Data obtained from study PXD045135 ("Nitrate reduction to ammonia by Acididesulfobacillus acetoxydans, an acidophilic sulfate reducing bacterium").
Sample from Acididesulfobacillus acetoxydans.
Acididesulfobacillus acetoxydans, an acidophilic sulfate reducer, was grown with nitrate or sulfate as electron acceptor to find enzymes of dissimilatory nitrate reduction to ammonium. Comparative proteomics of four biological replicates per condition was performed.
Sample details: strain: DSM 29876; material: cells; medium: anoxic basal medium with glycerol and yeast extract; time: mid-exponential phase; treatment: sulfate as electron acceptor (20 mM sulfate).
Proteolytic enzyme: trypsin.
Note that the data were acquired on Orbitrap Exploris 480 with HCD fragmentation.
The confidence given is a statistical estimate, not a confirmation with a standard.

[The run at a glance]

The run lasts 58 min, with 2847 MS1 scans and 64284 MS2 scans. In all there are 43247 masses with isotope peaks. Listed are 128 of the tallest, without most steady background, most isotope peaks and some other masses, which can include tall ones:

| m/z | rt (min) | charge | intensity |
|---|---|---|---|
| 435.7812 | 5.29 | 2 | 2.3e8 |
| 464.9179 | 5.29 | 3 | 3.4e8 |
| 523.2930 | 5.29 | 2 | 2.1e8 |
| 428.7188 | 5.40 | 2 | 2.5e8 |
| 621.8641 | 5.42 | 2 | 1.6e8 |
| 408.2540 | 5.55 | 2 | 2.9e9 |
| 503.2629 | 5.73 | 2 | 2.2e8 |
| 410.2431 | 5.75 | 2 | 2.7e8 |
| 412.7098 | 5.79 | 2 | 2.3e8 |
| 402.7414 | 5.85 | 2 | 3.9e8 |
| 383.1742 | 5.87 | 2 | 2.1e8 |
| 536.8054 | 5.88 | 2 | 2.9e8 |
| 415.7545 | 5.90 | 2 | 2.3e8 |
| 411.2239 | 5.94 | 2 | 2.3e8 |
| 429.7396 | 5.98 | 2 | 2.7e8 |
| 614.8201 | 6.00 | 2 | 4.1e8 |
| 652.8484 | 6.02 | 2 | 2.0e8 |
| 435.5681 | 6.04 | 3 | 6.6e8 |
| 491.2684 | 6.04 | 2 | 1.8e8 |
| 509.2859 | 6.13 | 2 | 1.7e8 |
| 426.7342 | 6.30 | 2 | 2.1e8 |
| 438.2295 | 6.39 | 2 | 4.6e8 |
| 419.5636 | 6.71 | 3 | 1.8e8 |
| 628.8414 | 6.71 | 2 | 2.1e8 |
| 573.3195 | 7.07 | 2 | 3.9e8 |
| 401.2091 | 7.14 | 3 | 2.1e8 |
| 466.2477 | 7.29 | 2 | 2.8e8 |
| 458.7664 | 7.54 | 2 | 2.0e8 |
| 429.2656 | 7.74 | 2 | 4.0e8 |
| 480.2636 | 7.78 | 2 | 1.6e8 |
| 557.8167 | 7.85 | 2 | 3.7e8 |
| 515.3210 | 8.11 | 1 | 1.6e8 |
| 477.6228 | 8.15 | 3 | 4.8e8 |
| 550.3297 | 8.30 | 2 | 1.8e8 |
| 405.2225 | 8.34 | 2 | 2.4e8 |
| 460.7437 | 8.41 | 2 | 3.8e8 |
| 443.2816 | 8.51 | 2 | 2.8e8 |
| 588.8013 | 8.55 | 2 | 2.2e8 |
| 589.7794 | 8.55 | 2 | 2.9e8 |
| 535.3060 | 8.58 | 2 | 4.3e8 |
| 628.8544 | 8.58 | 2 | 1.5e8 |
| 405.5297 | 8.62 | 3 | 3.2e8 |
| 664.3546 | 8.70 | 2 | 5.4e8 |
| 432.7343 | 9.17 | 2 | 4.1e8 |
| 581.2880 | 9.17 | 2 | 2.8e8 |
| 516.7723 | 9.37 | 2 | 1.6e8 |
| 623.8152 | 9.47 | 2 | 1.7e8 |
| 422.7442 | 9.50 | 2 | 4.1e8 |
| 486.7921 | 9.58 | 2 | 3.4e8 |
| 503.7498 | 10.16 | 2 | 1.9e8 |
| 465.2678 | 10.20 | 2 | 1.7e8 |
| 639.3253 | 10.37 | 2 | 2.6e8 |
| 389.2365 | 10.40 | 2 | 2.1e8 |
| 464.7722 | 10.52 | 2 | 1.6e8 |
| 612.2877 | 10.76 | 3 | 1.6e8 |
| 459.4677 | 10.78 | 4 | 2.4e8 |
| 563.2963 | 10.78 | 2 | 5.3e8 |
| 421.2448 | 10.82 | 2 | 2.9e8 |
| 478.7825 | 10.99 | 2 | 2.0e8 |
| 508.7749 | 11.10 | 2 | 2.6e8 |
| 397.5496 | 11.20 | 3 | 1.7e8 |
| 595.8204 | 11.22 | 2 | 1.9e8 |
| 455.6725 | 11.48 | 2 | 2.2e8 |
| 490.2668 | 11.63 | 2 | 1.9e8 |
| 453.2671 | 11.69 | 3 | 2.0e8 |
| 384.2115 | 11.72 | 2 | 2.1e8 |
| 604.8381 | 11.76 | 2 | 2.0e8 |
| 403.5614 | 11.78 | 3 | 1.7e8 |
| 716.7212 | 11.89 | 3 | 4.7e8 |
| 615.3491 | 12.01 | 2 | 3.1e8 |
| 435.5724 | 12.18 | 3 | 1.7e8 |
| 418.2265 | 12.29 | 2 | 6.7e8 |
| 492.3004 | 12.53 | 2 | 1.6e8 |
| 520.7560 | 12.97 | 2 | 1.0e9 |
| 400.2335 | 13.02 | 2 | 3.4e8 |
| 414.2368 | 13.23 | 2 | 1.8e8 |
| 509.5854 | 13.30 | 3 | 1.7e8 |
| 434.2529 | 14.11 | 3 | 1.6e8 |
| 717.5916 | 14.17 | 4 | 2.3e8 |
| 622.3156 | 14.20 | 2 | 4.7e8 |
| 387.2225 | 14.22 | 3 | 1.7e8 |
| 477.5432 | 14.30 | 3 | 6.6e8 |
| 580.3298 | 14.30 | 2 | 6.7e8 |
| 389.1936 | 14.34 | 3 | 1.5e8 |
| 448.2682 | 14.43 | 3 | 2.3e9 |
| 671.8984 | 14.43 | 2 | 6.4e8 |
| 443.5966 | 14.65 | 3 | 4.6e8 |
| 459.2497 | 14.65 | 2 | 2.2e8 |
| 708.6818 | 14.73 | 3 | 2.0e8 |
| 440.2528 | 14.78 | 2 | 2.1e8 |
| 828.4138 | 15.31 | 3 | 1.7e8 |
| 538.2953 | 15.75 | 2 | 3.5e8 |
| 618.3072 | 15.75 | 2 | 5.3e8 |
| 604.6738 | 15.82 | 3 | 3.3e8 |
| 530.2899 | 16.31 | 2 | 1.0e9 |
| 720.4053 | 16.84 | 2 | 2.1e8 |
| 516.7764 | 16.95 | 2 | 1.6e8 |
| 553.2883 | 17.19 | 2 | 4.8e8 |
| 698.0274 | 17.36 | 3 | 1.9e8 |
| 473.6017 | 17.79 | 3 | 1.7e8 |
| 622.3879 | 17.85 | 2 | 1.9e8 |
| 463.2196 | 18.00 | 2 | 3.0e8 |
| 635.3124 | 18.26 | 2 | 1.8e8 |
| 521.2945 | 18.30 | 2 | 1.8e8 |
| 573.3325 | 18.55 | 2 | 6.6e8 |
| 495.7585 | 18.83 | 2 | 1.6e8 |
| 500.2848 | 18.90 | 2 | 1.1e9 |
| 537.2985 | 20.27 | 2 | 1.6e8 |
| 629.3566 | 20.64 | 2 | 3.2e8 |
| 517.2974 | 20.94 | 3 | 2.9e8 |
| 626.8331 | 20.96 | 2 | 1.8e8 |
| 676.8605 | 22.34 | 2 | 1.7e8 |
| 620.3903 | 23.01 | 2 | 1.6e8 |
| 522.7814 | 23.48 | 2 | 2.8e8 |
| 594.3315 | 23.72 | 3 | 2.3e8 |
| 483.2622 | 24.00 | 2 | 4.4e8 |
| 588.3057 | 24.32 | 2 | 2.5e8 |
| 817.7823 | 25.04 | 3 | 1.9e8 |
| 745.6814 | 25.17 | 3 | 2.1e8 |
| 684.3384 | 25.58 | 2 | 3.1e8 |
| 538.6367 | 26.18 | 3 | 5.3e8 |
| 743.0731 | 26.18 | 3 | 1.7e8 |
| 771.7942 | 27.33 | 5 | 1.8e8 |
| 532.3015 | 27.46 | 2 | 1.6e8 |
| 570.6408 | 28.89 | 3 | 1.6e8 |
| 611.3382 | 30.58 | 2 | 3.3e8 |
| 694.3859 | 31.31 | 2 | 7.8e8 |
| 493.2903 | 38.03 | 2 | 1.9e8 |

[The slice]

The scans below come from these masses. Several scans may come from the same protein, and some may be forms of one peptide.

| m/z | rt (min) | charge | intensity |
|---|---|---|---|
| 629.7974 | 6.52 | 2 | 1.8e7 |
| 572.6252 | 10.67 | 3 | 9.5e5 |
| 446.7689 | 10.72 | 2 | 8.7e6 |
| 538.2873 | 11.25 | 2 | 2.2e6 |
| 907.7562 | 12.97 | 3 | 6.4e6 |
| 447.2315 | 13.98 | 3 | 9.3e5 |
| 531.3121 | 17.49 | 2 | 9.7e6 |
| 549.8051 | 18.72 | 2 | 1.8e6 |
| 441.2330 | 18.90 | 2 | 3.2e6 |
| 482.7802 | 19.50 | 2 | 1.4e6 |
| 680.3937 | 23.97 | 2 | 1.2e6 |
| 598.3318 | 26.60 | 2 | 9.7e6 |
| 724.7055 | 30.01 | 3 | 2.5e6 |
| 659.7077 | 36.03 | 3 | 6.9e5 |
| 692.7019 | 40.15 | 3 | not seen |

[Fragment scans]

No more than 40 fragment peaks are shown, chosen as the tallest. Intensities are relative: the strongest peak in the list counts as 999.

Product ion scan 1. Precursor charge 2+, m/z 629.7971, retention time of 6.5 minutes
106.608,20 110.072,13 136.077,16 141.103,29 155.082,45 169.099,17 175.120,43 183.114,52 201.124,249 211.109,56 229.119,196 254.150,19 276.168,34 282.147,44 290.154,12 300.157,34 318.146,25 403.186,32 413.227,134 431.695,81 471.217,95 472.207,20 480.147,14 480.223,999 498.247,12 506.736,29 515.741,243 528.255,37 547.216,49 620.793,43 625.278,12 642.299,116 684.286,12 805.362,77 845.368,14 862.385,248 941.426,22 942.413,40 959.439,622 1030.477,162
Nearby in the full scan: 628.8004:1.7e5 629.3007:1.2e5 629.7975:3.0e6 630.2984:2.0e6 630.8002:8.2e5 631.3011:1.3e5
Possible identities:
1. EVAPGYNDHTR - 99%
From: Catalase (DEACI_1296, A0A8S0VWA6)
Fragment assignments: 110.072 = H immonium; 136.077 = Y immonium; 141.103 = AP-CO internal; 155.082 = PG internal; 169.099 = AP internal; 175.120 = y1; 201.124 = a2; 211.109 = b2-H2O; 229.119 = b2; 276.168 = y2; 282.147 = b3-H2O; 300.157 = b3; 318.146 = PGY internal; 403.186 = y6(2+); 413.227 = y3; 431.695 = y7(2+); 471.217 = y8-H2O(2+); 480.223 = y8(2+); 506.736 = y9-H2O(2+); 515.741 = y9(2+); 528.255 = y4; 547.216 = PGYND internal; 620.793 = prec-H2O(2+); 625.278 = y5-NH3; 642.299 = y5; 805.362 = y6; 862.385 = y7; 941.426 = y8-H2O; 942.413 = y8-NH3; 959.439 = y8; 1030.477 = y9

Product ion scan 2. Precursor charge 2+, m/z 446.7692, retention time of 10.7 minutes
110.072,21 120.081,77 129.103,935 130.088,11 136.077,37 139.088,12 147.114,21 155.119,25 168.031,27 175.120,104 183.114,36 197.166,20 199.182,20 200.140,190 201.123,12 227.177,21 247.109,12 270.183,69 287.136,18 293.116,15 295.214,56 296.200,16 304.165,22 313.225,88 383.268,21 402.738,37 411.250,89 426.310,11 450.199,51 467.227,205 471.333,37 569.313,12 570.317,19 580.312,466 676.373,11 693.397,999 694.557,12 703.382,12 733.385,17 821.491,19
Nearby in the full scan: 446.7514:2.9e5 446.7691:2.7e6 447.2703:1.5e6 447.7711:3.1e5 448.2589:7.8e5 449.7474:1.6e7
Possible identities:
1. AKLIYER - 99%
From: Catalase (DEACI_1296, A0A8S0VWA6)
Fragment assignments: 136.077 = Y immonium; 175.120 = y1; 183.114 = b2-NH3; 199.182 = LI-CO internal; 200.140 = b2; 227.177 = LI internal; 287.136 = y2-NH3; 293.116 = YE internal; 295.214 = b3-H2O; 296.200 = b3-NH3; 304.165 = y2; 313.225 = b3; 402.738 = y6-NH3(2+); 411.250 = y6(2+); 426.310 = b4; 450.199 = y3-NH3; 467.227 = y3; 580.312 = y4; 676.373 = y5-NH3; 693.397 = y5; 821.491 = y6

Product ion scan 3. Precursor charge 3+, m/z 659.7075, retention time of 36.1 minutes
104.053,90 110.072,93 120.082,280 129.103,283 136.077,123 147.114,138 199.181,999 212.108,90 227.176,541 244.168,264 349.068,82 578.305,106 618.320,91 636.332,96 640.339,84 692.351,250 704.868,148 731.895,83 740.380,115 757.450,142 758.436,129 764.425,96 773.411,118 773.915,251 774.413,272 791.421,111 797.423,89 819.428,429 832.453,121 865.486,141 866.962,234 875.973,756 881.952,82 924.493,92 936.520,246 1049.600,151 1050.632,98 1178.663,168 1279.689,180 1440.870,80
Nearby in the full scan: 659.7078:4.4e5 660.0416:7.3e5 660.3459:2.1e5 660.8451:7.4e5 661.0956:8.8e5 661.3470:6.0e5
Possible identities:
1. IILGTAETEIATKFAEAAK - 99%
From: Erythrocyte band 7 integral membrane protein (DEACI_0899, A0A8S0WHH0)
Fragment assignments: 120.082 = F immonium; 129.103 = y1-H2O; 147.114 = y1; 199.181 = a2; 227.176 = b2; 618.320 = y6-H2O; 636.332 = y6; 640.339 = y12(2+); 704.868 = y13(2+); 740.380 = y14(2+); 764.425 = y7; 819.428 = y16(2+); 865.486 = y8; 866.962 = y17-H2O(2+); 875.973 = y17(2+); 936.520 = y9; 1049.600 = y10; 1178.663 = y11; 1279.689 = y12

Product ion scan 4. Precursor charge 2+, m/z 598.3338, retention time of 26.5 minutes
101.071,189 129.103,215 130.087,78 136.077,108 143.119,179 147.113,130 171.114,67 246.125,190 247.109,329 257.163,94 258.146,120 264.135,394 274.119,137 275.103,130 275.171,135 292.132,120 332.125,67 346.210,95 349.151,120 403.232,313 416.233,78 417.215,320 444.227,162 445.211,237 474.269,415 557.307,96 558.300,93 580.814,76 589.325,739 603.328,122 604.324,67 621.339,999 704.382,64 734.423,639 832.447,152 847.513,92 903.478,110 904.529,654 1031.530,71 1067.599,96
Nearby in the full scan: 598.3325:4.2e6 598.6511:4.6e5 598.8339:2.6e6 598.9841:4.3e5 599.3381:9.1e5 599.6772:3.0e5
Possible identities:
1. QYGLIFAGAQK - 99%
From: Phosphoserine aminotransferase (serC, A0A8S0XUR1)
Fragment assignments: 101.071 = a1; 129.103 = y1-H2O; 130.087 = y1-NH3; 136.077 = Y immonium; 143.119 = GL-CO internal; 147.113 = y1; 171.114 = GL internal; 257.163 = y2-H2O; 258.146 = y2-NH3; 264.135 = a2; 274.119 = b2-H2O; 275.103 = b2-NH3; 275.171 = y2; 292.132 = b2; 332.125 = b3-NH3; 346.210 = y3; 349.151 = b3; 403.232 = y4; 444.227 = b4-H2O; 445.211 = b4-NH3; 474.269 = y5; 557.307 = b5-H2O; 558.300 = b5-NH3; 589.325 = prec-H2O(2+); 621.339 = y6; 704.382 = b6-H2O; 734.423 = y7; 832.447 = b8-H2O; 847.513 = y8; 903.478 = b9-H2O; 904.529 = y9; 1031.530 = b10-H2O; 1067.599 = y10

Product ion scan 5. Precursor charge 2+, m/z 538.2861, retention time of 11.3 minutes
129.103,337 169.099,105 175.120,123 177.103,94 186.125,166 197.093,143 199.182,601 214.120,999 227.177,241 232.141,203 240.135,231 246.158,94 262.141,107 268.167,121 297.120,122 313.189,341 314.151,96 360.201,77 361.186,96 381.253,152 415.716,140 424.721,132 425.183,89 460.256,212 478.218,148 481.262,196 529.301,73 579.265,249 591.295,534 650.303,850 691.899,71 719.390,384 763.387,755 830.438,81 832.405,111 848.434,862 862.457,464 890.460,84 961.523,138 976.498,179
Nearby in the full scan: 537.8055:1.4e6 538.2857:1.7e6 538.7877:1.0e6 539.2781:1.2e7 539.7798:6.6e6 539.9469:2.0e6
Possible identities:
1. VNVIATSEDK - 99%
From: Phosphoserine aminotransferase (serC, A0A8S0XUR1)
Fragment assignments: 129.103 = y1-H2O; 186.125 = a2; 197.093 = b2-NH3; 214.120 = b2; 262.141 = y2; 313.189 = b3; 478.218 = y4; 579.265 = y5; 650.303 = y6; 763.387 = y7; 862.457 = y8; 976.498 = y9
Another precursor seems to contribute: IIEKMVEGR, 2+, precursor 537.81. Ions: 175.120 = y1; 227.177 = b2; 232.141 = y2; 361.186 = y3; 460.256 = y4; 591.295 = y5; 719.390 = y6; 848.434 = y7; 961.523 = y8

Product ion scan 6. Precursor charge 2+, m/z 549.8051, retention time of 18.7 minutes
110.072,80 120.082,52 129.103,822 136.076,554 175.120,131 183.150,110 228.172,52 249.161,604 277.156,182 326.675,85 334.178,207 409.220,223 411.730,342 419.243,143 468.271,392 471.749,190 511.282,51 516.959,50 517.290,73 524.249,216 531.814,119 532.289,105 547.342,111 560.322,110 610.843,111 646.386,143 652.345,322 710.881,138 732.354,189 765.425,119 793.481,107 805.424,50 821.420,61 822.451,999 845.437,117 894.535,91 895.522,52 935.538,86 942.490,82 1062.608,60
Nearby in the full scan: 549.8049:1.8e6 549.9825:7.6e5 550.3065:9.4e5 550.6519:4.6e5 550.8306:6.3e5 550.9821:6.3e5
Possible identities:
1. YLGLKDYAR - 99%
From: Glycosyl transferase group 1 (DEACI_0552, A0A8S0X3S5)
Fragment assignments: 136.076 = Y immonium; 175.120 = y1; 249.161 = a2; 277.156 = b2; 326.675 = y5(2+); 334.178 = b3; 409.220 = y3; 411.730 = y7(2+); 468.271 = y8(2+); 524.249 = y4; 652.345 = y5; 765.425 = y6; 805.424 = y7-NH3; 822.451 = y7; 935.538 = y8

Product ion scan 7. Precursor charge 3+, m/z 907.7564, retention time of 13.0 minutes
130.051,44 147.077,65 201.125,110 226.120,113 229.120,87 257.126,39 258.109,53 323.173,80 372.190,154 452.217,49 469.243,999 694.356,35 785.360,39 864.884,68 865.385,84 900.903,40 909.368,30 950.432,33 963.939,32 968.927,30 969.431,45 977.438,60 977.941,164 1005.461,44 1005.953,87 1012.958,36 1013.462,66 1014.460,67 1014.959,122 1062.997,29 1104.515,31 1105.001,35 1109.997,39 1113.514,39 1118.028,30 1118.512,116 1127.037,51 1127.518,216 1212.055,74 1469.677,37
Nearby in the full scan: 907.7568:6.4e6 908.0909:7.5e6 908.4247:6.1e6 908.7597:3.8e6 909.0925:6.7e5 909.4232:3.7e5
Possible identities:
1. EVAPGYNDHTRNNPGYNQPQPPQQ - 90%
From: Catalase (DEACI_1296, A0A8S0VWA6)
Fragment assignments: 130.051 = y1-NH3; 147.077 = y1; 201.125 = a2; 226.120 = QP internal; 229.120 = b2; 257.126 = y2-H2O; 258.109 = y2-NH3; 323.173 = PQP internal; 372.190 = y3; 452.217 = y4-NH3; 469.243 = y4; 694.356 = y6; 950.432 = b17(2+); 1005.461 = b18-H2O(2+); 1005.953 = b18-NH3(2+); 1014.460 = b18(2+); 1014.959 = b18(2+) isotope

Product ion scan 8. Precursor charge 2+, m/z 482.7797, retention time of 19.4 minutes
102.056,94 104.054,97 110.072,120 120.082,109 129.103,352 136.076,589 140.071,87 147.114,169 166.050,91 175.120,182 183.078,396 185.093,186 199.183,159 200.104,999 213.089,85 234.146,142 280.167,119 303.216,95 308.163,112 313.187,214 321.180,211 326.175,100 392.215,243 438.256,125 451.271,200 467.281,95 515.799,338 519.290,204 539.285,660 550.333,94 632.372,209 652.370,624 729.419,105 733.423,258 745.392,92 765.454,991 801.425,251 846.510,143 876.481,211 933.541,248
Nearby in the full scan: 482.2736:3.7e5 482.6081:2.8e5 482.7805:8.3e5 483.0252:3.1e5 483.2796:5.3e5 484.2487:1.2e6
Possible identities:
1. AQLIFASSK - 99%
From: Glycosyl transferase group 1 (DEACI_0552, A0A8S0X3S5)
Fragment assignments: 120.082 = F immonium; 129.103 = y1-H2O; 147.114 = y1; 183.078 = b2-NH3; 200.104 = b2; 234.146 = y2; 313.187 = b3; 321.180 = y3; 392.215 = y4; 438.256 = y8-H2O(2+); 539.285 = y5; 652.370 = y6; 765.454 = y7; 801.425 = b8-NH3; 876.481 = y8-NH3

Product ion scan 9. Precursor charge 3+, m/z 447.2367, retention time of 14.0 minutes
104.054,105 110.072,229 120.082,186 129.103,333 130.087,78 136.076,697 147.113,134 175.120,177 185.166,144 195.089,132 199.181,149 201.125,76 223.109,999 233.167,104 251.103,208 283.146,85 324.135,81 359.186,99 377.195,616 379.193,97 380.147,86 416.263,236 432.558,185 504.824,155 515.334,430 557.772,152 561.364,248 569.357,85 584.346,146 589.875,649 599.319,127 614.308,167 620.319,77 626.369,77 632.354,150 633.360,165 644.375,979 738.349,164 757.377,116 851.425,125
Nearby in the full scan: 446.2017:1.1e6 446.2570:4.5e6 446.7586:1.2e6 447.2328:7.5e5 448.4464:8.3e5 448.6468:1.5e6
Possible identities:
1. VADHINTGQWAK - 60%
2. none of these - 40%
From: Phosphoserine aminotransferase (serC, A0A8S0XUR1), if the peptide is right
Fragment assignments: 110.072 = H immonium; 129.103 = y1-H2O; 130.087 = y1-NH3; 147.113 = y1; 201.125 = y2-NH3
Another precursor seems to contribute: SYEVLQR, 2+, precursor 447.74. Ions: 175.120 = y1; 251.103 = b2; 380.147 = b3; 416.263 = y3; 515.334 = y4; 644.375 = y5

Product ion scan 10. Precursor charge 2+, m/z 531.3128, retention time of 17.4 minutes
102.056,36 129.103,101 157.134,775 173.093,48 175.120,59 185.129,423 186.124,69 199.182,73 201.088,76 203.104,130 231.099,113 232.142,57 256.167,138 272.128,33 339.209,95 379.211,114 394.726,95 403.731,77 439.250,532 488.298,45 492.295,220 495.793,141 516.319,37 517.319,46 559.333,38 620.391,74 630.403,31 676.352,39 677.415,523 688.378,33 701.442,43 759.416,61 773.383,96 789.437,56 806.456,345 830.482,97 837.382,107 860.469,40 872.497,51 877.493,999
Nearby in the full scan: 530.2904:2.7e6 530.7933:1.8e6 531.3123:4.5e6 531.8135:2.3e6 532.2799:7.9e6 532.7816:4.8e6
Possible identities:
1. AIAEGKLFGR - 99%
From: Phosphoserine aminotransferase (serC, A0A8S0XUR1)
Fragment assignments: 102.056 = E immonium; 157.134 = a2; 173.093 = AE-CO internal; 175.120 = y1; 185.129 = b2; 186.124 = GK internal; 201.088 = AE internal; 232.142 = y2; 256.167 = b3; 339.209 = y6(2+); 379.211 = y3; 394.726 = y7-H2O(2+); 403.731 = y7(2+); 439.250 = y8(2+); 492.295 = y4; 495.793 = y9(2+); 620.391 = y5; 677.415 = y6; 806.456 = y7; 830.482 = b8; 860.469 = y8-NH3; 877.493 = y8
Another precursor seems to contribute: AGSGNSFVLAEAGAGRK, 3+, precursor 531.28. Ions: 488.298 = y5; 559.333 = y6; 688.378 = y7; 759.416 = y8; 872.497 = y9

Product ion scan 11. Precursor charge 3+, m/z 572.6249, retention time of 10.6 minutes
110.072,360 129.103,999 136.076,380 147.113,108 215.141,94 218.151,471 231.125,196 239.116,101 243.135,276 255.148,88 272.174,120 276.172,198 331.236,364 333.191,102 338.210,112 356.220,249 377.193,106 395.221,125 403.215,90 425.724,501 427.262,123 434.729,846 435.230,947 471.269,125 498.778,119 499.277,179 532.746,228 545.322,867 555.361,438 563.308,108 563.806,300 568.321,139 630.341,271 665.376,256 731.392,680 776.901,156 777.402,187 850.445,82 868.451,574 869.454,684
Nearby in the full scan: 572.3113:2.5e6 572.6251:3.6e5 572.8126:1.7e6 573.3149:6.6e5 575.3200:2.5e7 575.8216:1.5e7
Possible identities:
1. YGGPAQYGKEPPPAGAR - 90%
From: Catalase (DEACI_1296, A0A8S0VWA6)
Fragment assignments: 136.076 = Y immonium; 333.191 = y7(2+); 471.269 = y5; 568.321 = y6; 665.376 = y7; 776.901 = y16(2+); 777.402 = y16(2+) isotope
Another precursor seems to contribute: FKHTNIMPR, 2+, precursor 572.31. Ions: 272.174 = y2; 276.172 = b2; 403.215 = y3; 630.341 = y5; 731.392 = y6; 868.451 = y7

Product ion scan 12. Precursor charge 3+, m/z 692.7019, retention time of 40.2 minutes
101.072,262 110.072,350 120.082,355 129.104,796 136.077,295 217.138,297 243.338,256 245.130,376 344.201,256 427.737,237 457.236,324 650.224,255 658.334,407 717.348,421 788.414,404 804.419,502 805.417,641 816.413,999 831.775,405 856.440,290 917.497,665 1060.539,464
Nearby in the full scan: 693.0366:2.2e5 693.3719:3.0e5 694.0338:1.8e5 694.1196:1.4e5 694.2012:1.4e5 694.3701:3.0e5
Possible identities:
1. DRSLMNVPFVIGSAELEAK - 90%
From: Phosphoserine aminotransferase (serC, A0A8S0XUR1)
Fragment assignments: 120.082 = F immonium; 129.104 = y1-H2O; 217.138 = PF-CO internal; 245.130 = PF internal; 344.201 = VPF internal; 457.236 = b8(2+); 717.348 = b6; 788.414 = a7; 804.419 = y8; 816.413 = b7; 917.497 = y9; 1060.539 = b9

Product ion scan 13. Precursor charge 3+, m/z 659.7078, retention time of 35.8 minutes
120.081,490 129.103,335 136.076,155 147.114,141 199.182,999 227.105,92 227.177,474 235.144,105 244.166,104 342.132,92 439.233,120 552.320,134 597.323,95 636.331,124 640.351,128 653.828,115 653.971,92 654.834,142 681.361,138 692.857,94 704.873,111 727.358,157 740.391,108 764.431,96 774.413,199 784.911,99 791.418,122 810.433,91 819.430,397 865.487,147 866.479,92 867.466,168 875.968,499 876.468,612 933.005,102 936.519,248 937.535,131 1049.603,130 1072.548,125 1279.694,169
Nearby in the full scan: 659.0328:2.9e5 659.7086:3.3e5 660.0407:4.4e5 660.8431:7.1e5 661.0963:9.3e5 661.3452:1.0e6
Same precursor as scan 3 and at about the same time. Shared peaks include that scan's y9, y10, y12, y12(2+), y13(2+), y14(2+), y16(2+) and y17(2+).
Possible identities:
1. IILGTAETEIATKFAEAAK - 99%
From: Erythrocyte band 7 integral membrane protein (DEACI_0899, A0A8S0WHH0)
Fragment assignments: 120.081 = F immonium; 129.103 = y1-H2O; 147.114 = y1; 199.182 = a2; 227.177 = b2; 640.351 = y12(2+); 704.873 = y13(2+); 740.391 = y14(2+); 764.431 = y7; 819.430 = y16(2+); 865.487 = y8; 875.968 = y17(2+); 876.468 = y17(2+) isotope; 936.519 = y9; 1049.603 = y10; 1279.694 = y12

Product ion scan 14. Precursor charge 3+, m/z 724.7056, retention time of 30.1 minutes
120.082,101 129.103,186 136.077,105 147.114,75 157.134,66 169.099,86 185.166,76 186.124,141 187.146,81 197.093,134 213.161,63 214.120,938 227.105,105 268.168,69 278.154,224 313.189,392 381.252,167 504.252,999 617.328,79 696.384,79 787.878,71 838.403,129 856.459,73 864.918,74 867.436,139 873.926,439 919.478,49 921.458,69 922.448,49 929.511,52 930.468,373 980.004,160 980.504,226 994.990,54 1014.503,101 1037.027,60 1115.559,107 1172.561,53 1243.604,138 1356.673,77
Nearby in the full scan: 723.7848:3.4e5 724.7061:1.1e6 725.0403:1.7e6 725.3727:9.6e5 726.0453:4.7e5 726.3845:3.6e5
Possible identities:
1. VNVIATSEDKTFSYIPEMK - 99%
From: Phosphoserine aminotransferase (serC, A0A8S0XUR1)
Fragment assignments: 120.082 = F immonium; 129.103 = y1-H2O; 136.077 = Y immonium; 147.114 = y1; 185.166 = VI-CO internal; 186.124 = a2; 197.093 = b2-NH3; 213.161 = VI internal; 214.120 = b2; 227.105 = PE internal; 278.154 = y2; 313.189 = b3; 504.252 = y4; 617.328 = y5; 787.878 = y13(2+); 838.403 = y14(2+); 864.918 = y15-H2O(2+); 867.436 = y7; 873.926 = y15(2+); 921.458 = y16-H2O(2+); 930.468 = y16(2+); 980.004 = y17(2+); 980.504 = y17(2+) isotope; 1014.503 = y8; 1037.027 = y18(2+); 1115.559 = y9

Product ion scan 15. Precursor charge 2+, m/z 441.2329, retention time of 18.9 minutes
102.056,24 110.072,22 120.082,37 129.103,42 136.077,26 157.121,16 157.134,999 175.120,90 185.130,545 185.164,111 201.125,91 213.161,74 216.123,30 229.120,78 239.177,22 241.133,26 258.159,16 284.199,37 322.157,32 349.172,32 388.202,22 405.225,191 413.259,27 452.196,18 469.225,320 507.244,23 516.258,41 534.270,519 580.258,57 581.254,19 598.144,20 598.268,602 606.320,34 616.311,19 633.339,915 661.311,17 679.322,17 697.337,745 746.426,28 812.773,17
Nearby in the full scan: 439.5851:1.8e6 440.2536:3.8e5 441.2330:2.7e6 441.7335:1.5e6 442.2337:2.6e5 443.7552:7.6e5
Possible identities:
1. ALVEFM(+15.99)R - 99%
From: Phosphoserine aminotransferase (serC, A0A8S0XUR1)
Fragment assignments: 102.056 = E immonium; 120.082 = F immonium; 157.134 = a2; 175.120 = y1; 185.130 = b2; 201.125 = VE-CO internal; 213.161 = LV internal; 229.120 = VE internal; 258.159 = y2-CH4SO; 284.199 = b3; 322.157 = y2; 349.172 = y5(2+); 405.225 = y3-CH4SO; 452.196 = y3-NH3; 469.225 = y3; 534.270 = y4-CH4SO; 580.258 = y4-H2O; 598.268 = y4; 633.339 = y5-CH4SO; 679.322 = y5-H2O; 697.337 = y5; 746.426 = y6-CH4SO

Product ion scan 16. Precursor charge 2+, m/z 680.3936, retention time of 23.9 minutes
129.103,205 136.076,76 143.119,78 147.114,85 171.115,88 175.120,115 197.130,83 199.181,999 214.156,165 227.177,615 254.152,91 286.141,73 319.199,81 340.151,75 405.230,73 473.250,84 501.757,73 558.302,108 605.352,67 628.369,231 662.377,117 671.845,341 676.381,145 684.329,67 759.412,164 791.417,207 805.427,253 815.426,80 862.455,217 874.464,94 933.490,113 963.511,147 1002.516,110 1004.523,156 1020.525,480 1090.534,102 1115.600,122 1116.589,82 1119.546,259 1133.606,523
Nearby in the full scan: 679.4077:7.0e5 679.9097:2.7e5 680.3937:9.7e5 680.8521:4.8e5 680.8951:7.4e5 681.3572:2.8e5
Compared with scan 3, this peptide measures about 617.33 Da lighter. The peaks in common include that scan's b2 and y1. Shifted by that mass: that scan's y9 to 319.199 (y3 here), y12 to 662.377 (y6 here).
Possible identities:
1. IILGTAETEIATK - 99%
From: Erythrocyte band 7 integral membrane protein (DEACI_0899, A0A8S0WHH0)
Fragment assignments: 129.103 = y1-H2O; 143.119 = LG-CO internal; 147.114 = y1; 171.115 = LG internal; 199.181 = a2; 227.177 = b2; 319.199 = y3; 473.250 = y9-H2O(2+); 501.757 = y10-H2O(2+); 558.302 = y11-H2O(2+); 662.377 = y6; 791.417 = y7; 862.455 = y8; 963.511 = y9; 1002.516 = y10-H2O; 1020.525 = y10; 1115.600 = y11-H2O; 1116.589 = y11-NH3; 1133.606 = y11

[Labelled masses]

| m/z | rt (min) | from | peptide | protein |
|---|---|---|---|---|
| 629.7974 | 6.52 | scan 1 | EVAPGYNDHTR | Catalase (A0A8S0VWA6) |
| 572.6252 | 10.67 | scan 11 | YGGPAQYGKEPPPAGAR | Catalase (A0A8S0VWA6) |
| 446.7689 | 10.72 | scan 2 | AKLIYER | Catalase (A0A8S0VWA6) |
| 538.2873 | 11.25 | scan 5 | VNVIATSEDK | serC |
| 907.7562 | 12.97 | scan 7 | EVAPGYNDHTRNNPGYNQPQPPQQ | Catalase (A0A8S0VWA6) |
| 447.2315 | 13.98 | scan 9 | VADHINTGQWAK (uncertain) | serC, if the peptide is right |
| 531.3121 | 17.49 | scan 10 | AIAEGKLFGR | serC |
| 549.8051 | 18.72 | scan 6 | YLGLKDYAR | Glycosyl transferase group 1 (A0A8S0X3S5) |
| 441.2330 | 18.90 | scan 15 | ALVEFM(+15.99)R | serC |
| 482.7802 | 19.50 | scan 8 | AQLIFASSK | Glycosyl transferase group 1 (A0A8S0X3S5) |
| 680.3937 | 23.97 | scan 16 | IILGTAETEIATK | Erythrocyte band 7 integral membrane protein (A0A8S0WHH0) |
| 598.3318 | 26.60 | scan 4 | QYGLIFAGAQK | serC |
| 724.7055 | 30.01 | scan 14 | VNVIATSEDKTFSYIPEMK | serC |
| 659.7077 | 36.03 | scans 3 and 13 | IILGTAETEIATKFAEAAK | Erythrocyte band 7 integral membrane protein (A0A8S0WHH0) |
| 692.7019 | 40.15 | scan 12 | DRSLMNVPFVIGSAELEAK | serC |

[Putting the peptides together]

- Scans 1, 2, 7 and 11: 4 peptides of Catalase (DEACI_1296, A0A8S0VWA6). These scans cover residues 137-143 and 226-266 of its 266 residues.
- Scans 3, 13 and 16: 2 peptides of Erythrocyte band 7 integral membrane protein (DEACI_0899, A0A8S0WHH0). These scans cover residues 226-244 of its 327 residues.
- Scans 4, 5, 10, 12, 14 and 15: 6 peptides of Phosphoserine aminotransferase (serC, A0A8S0XUR1). These scans cover residues 102-130, 182-192, 289-307 and 344-350 of its 359 residues. Scan 9 may belong here too.
- Scans 6 and 8: 2 peptides of Glycosyl transferase group 1 (DEACI_0552, A0A8S0X3S5). These scans cover residues 117-125 and 215-223 of its 331 residues.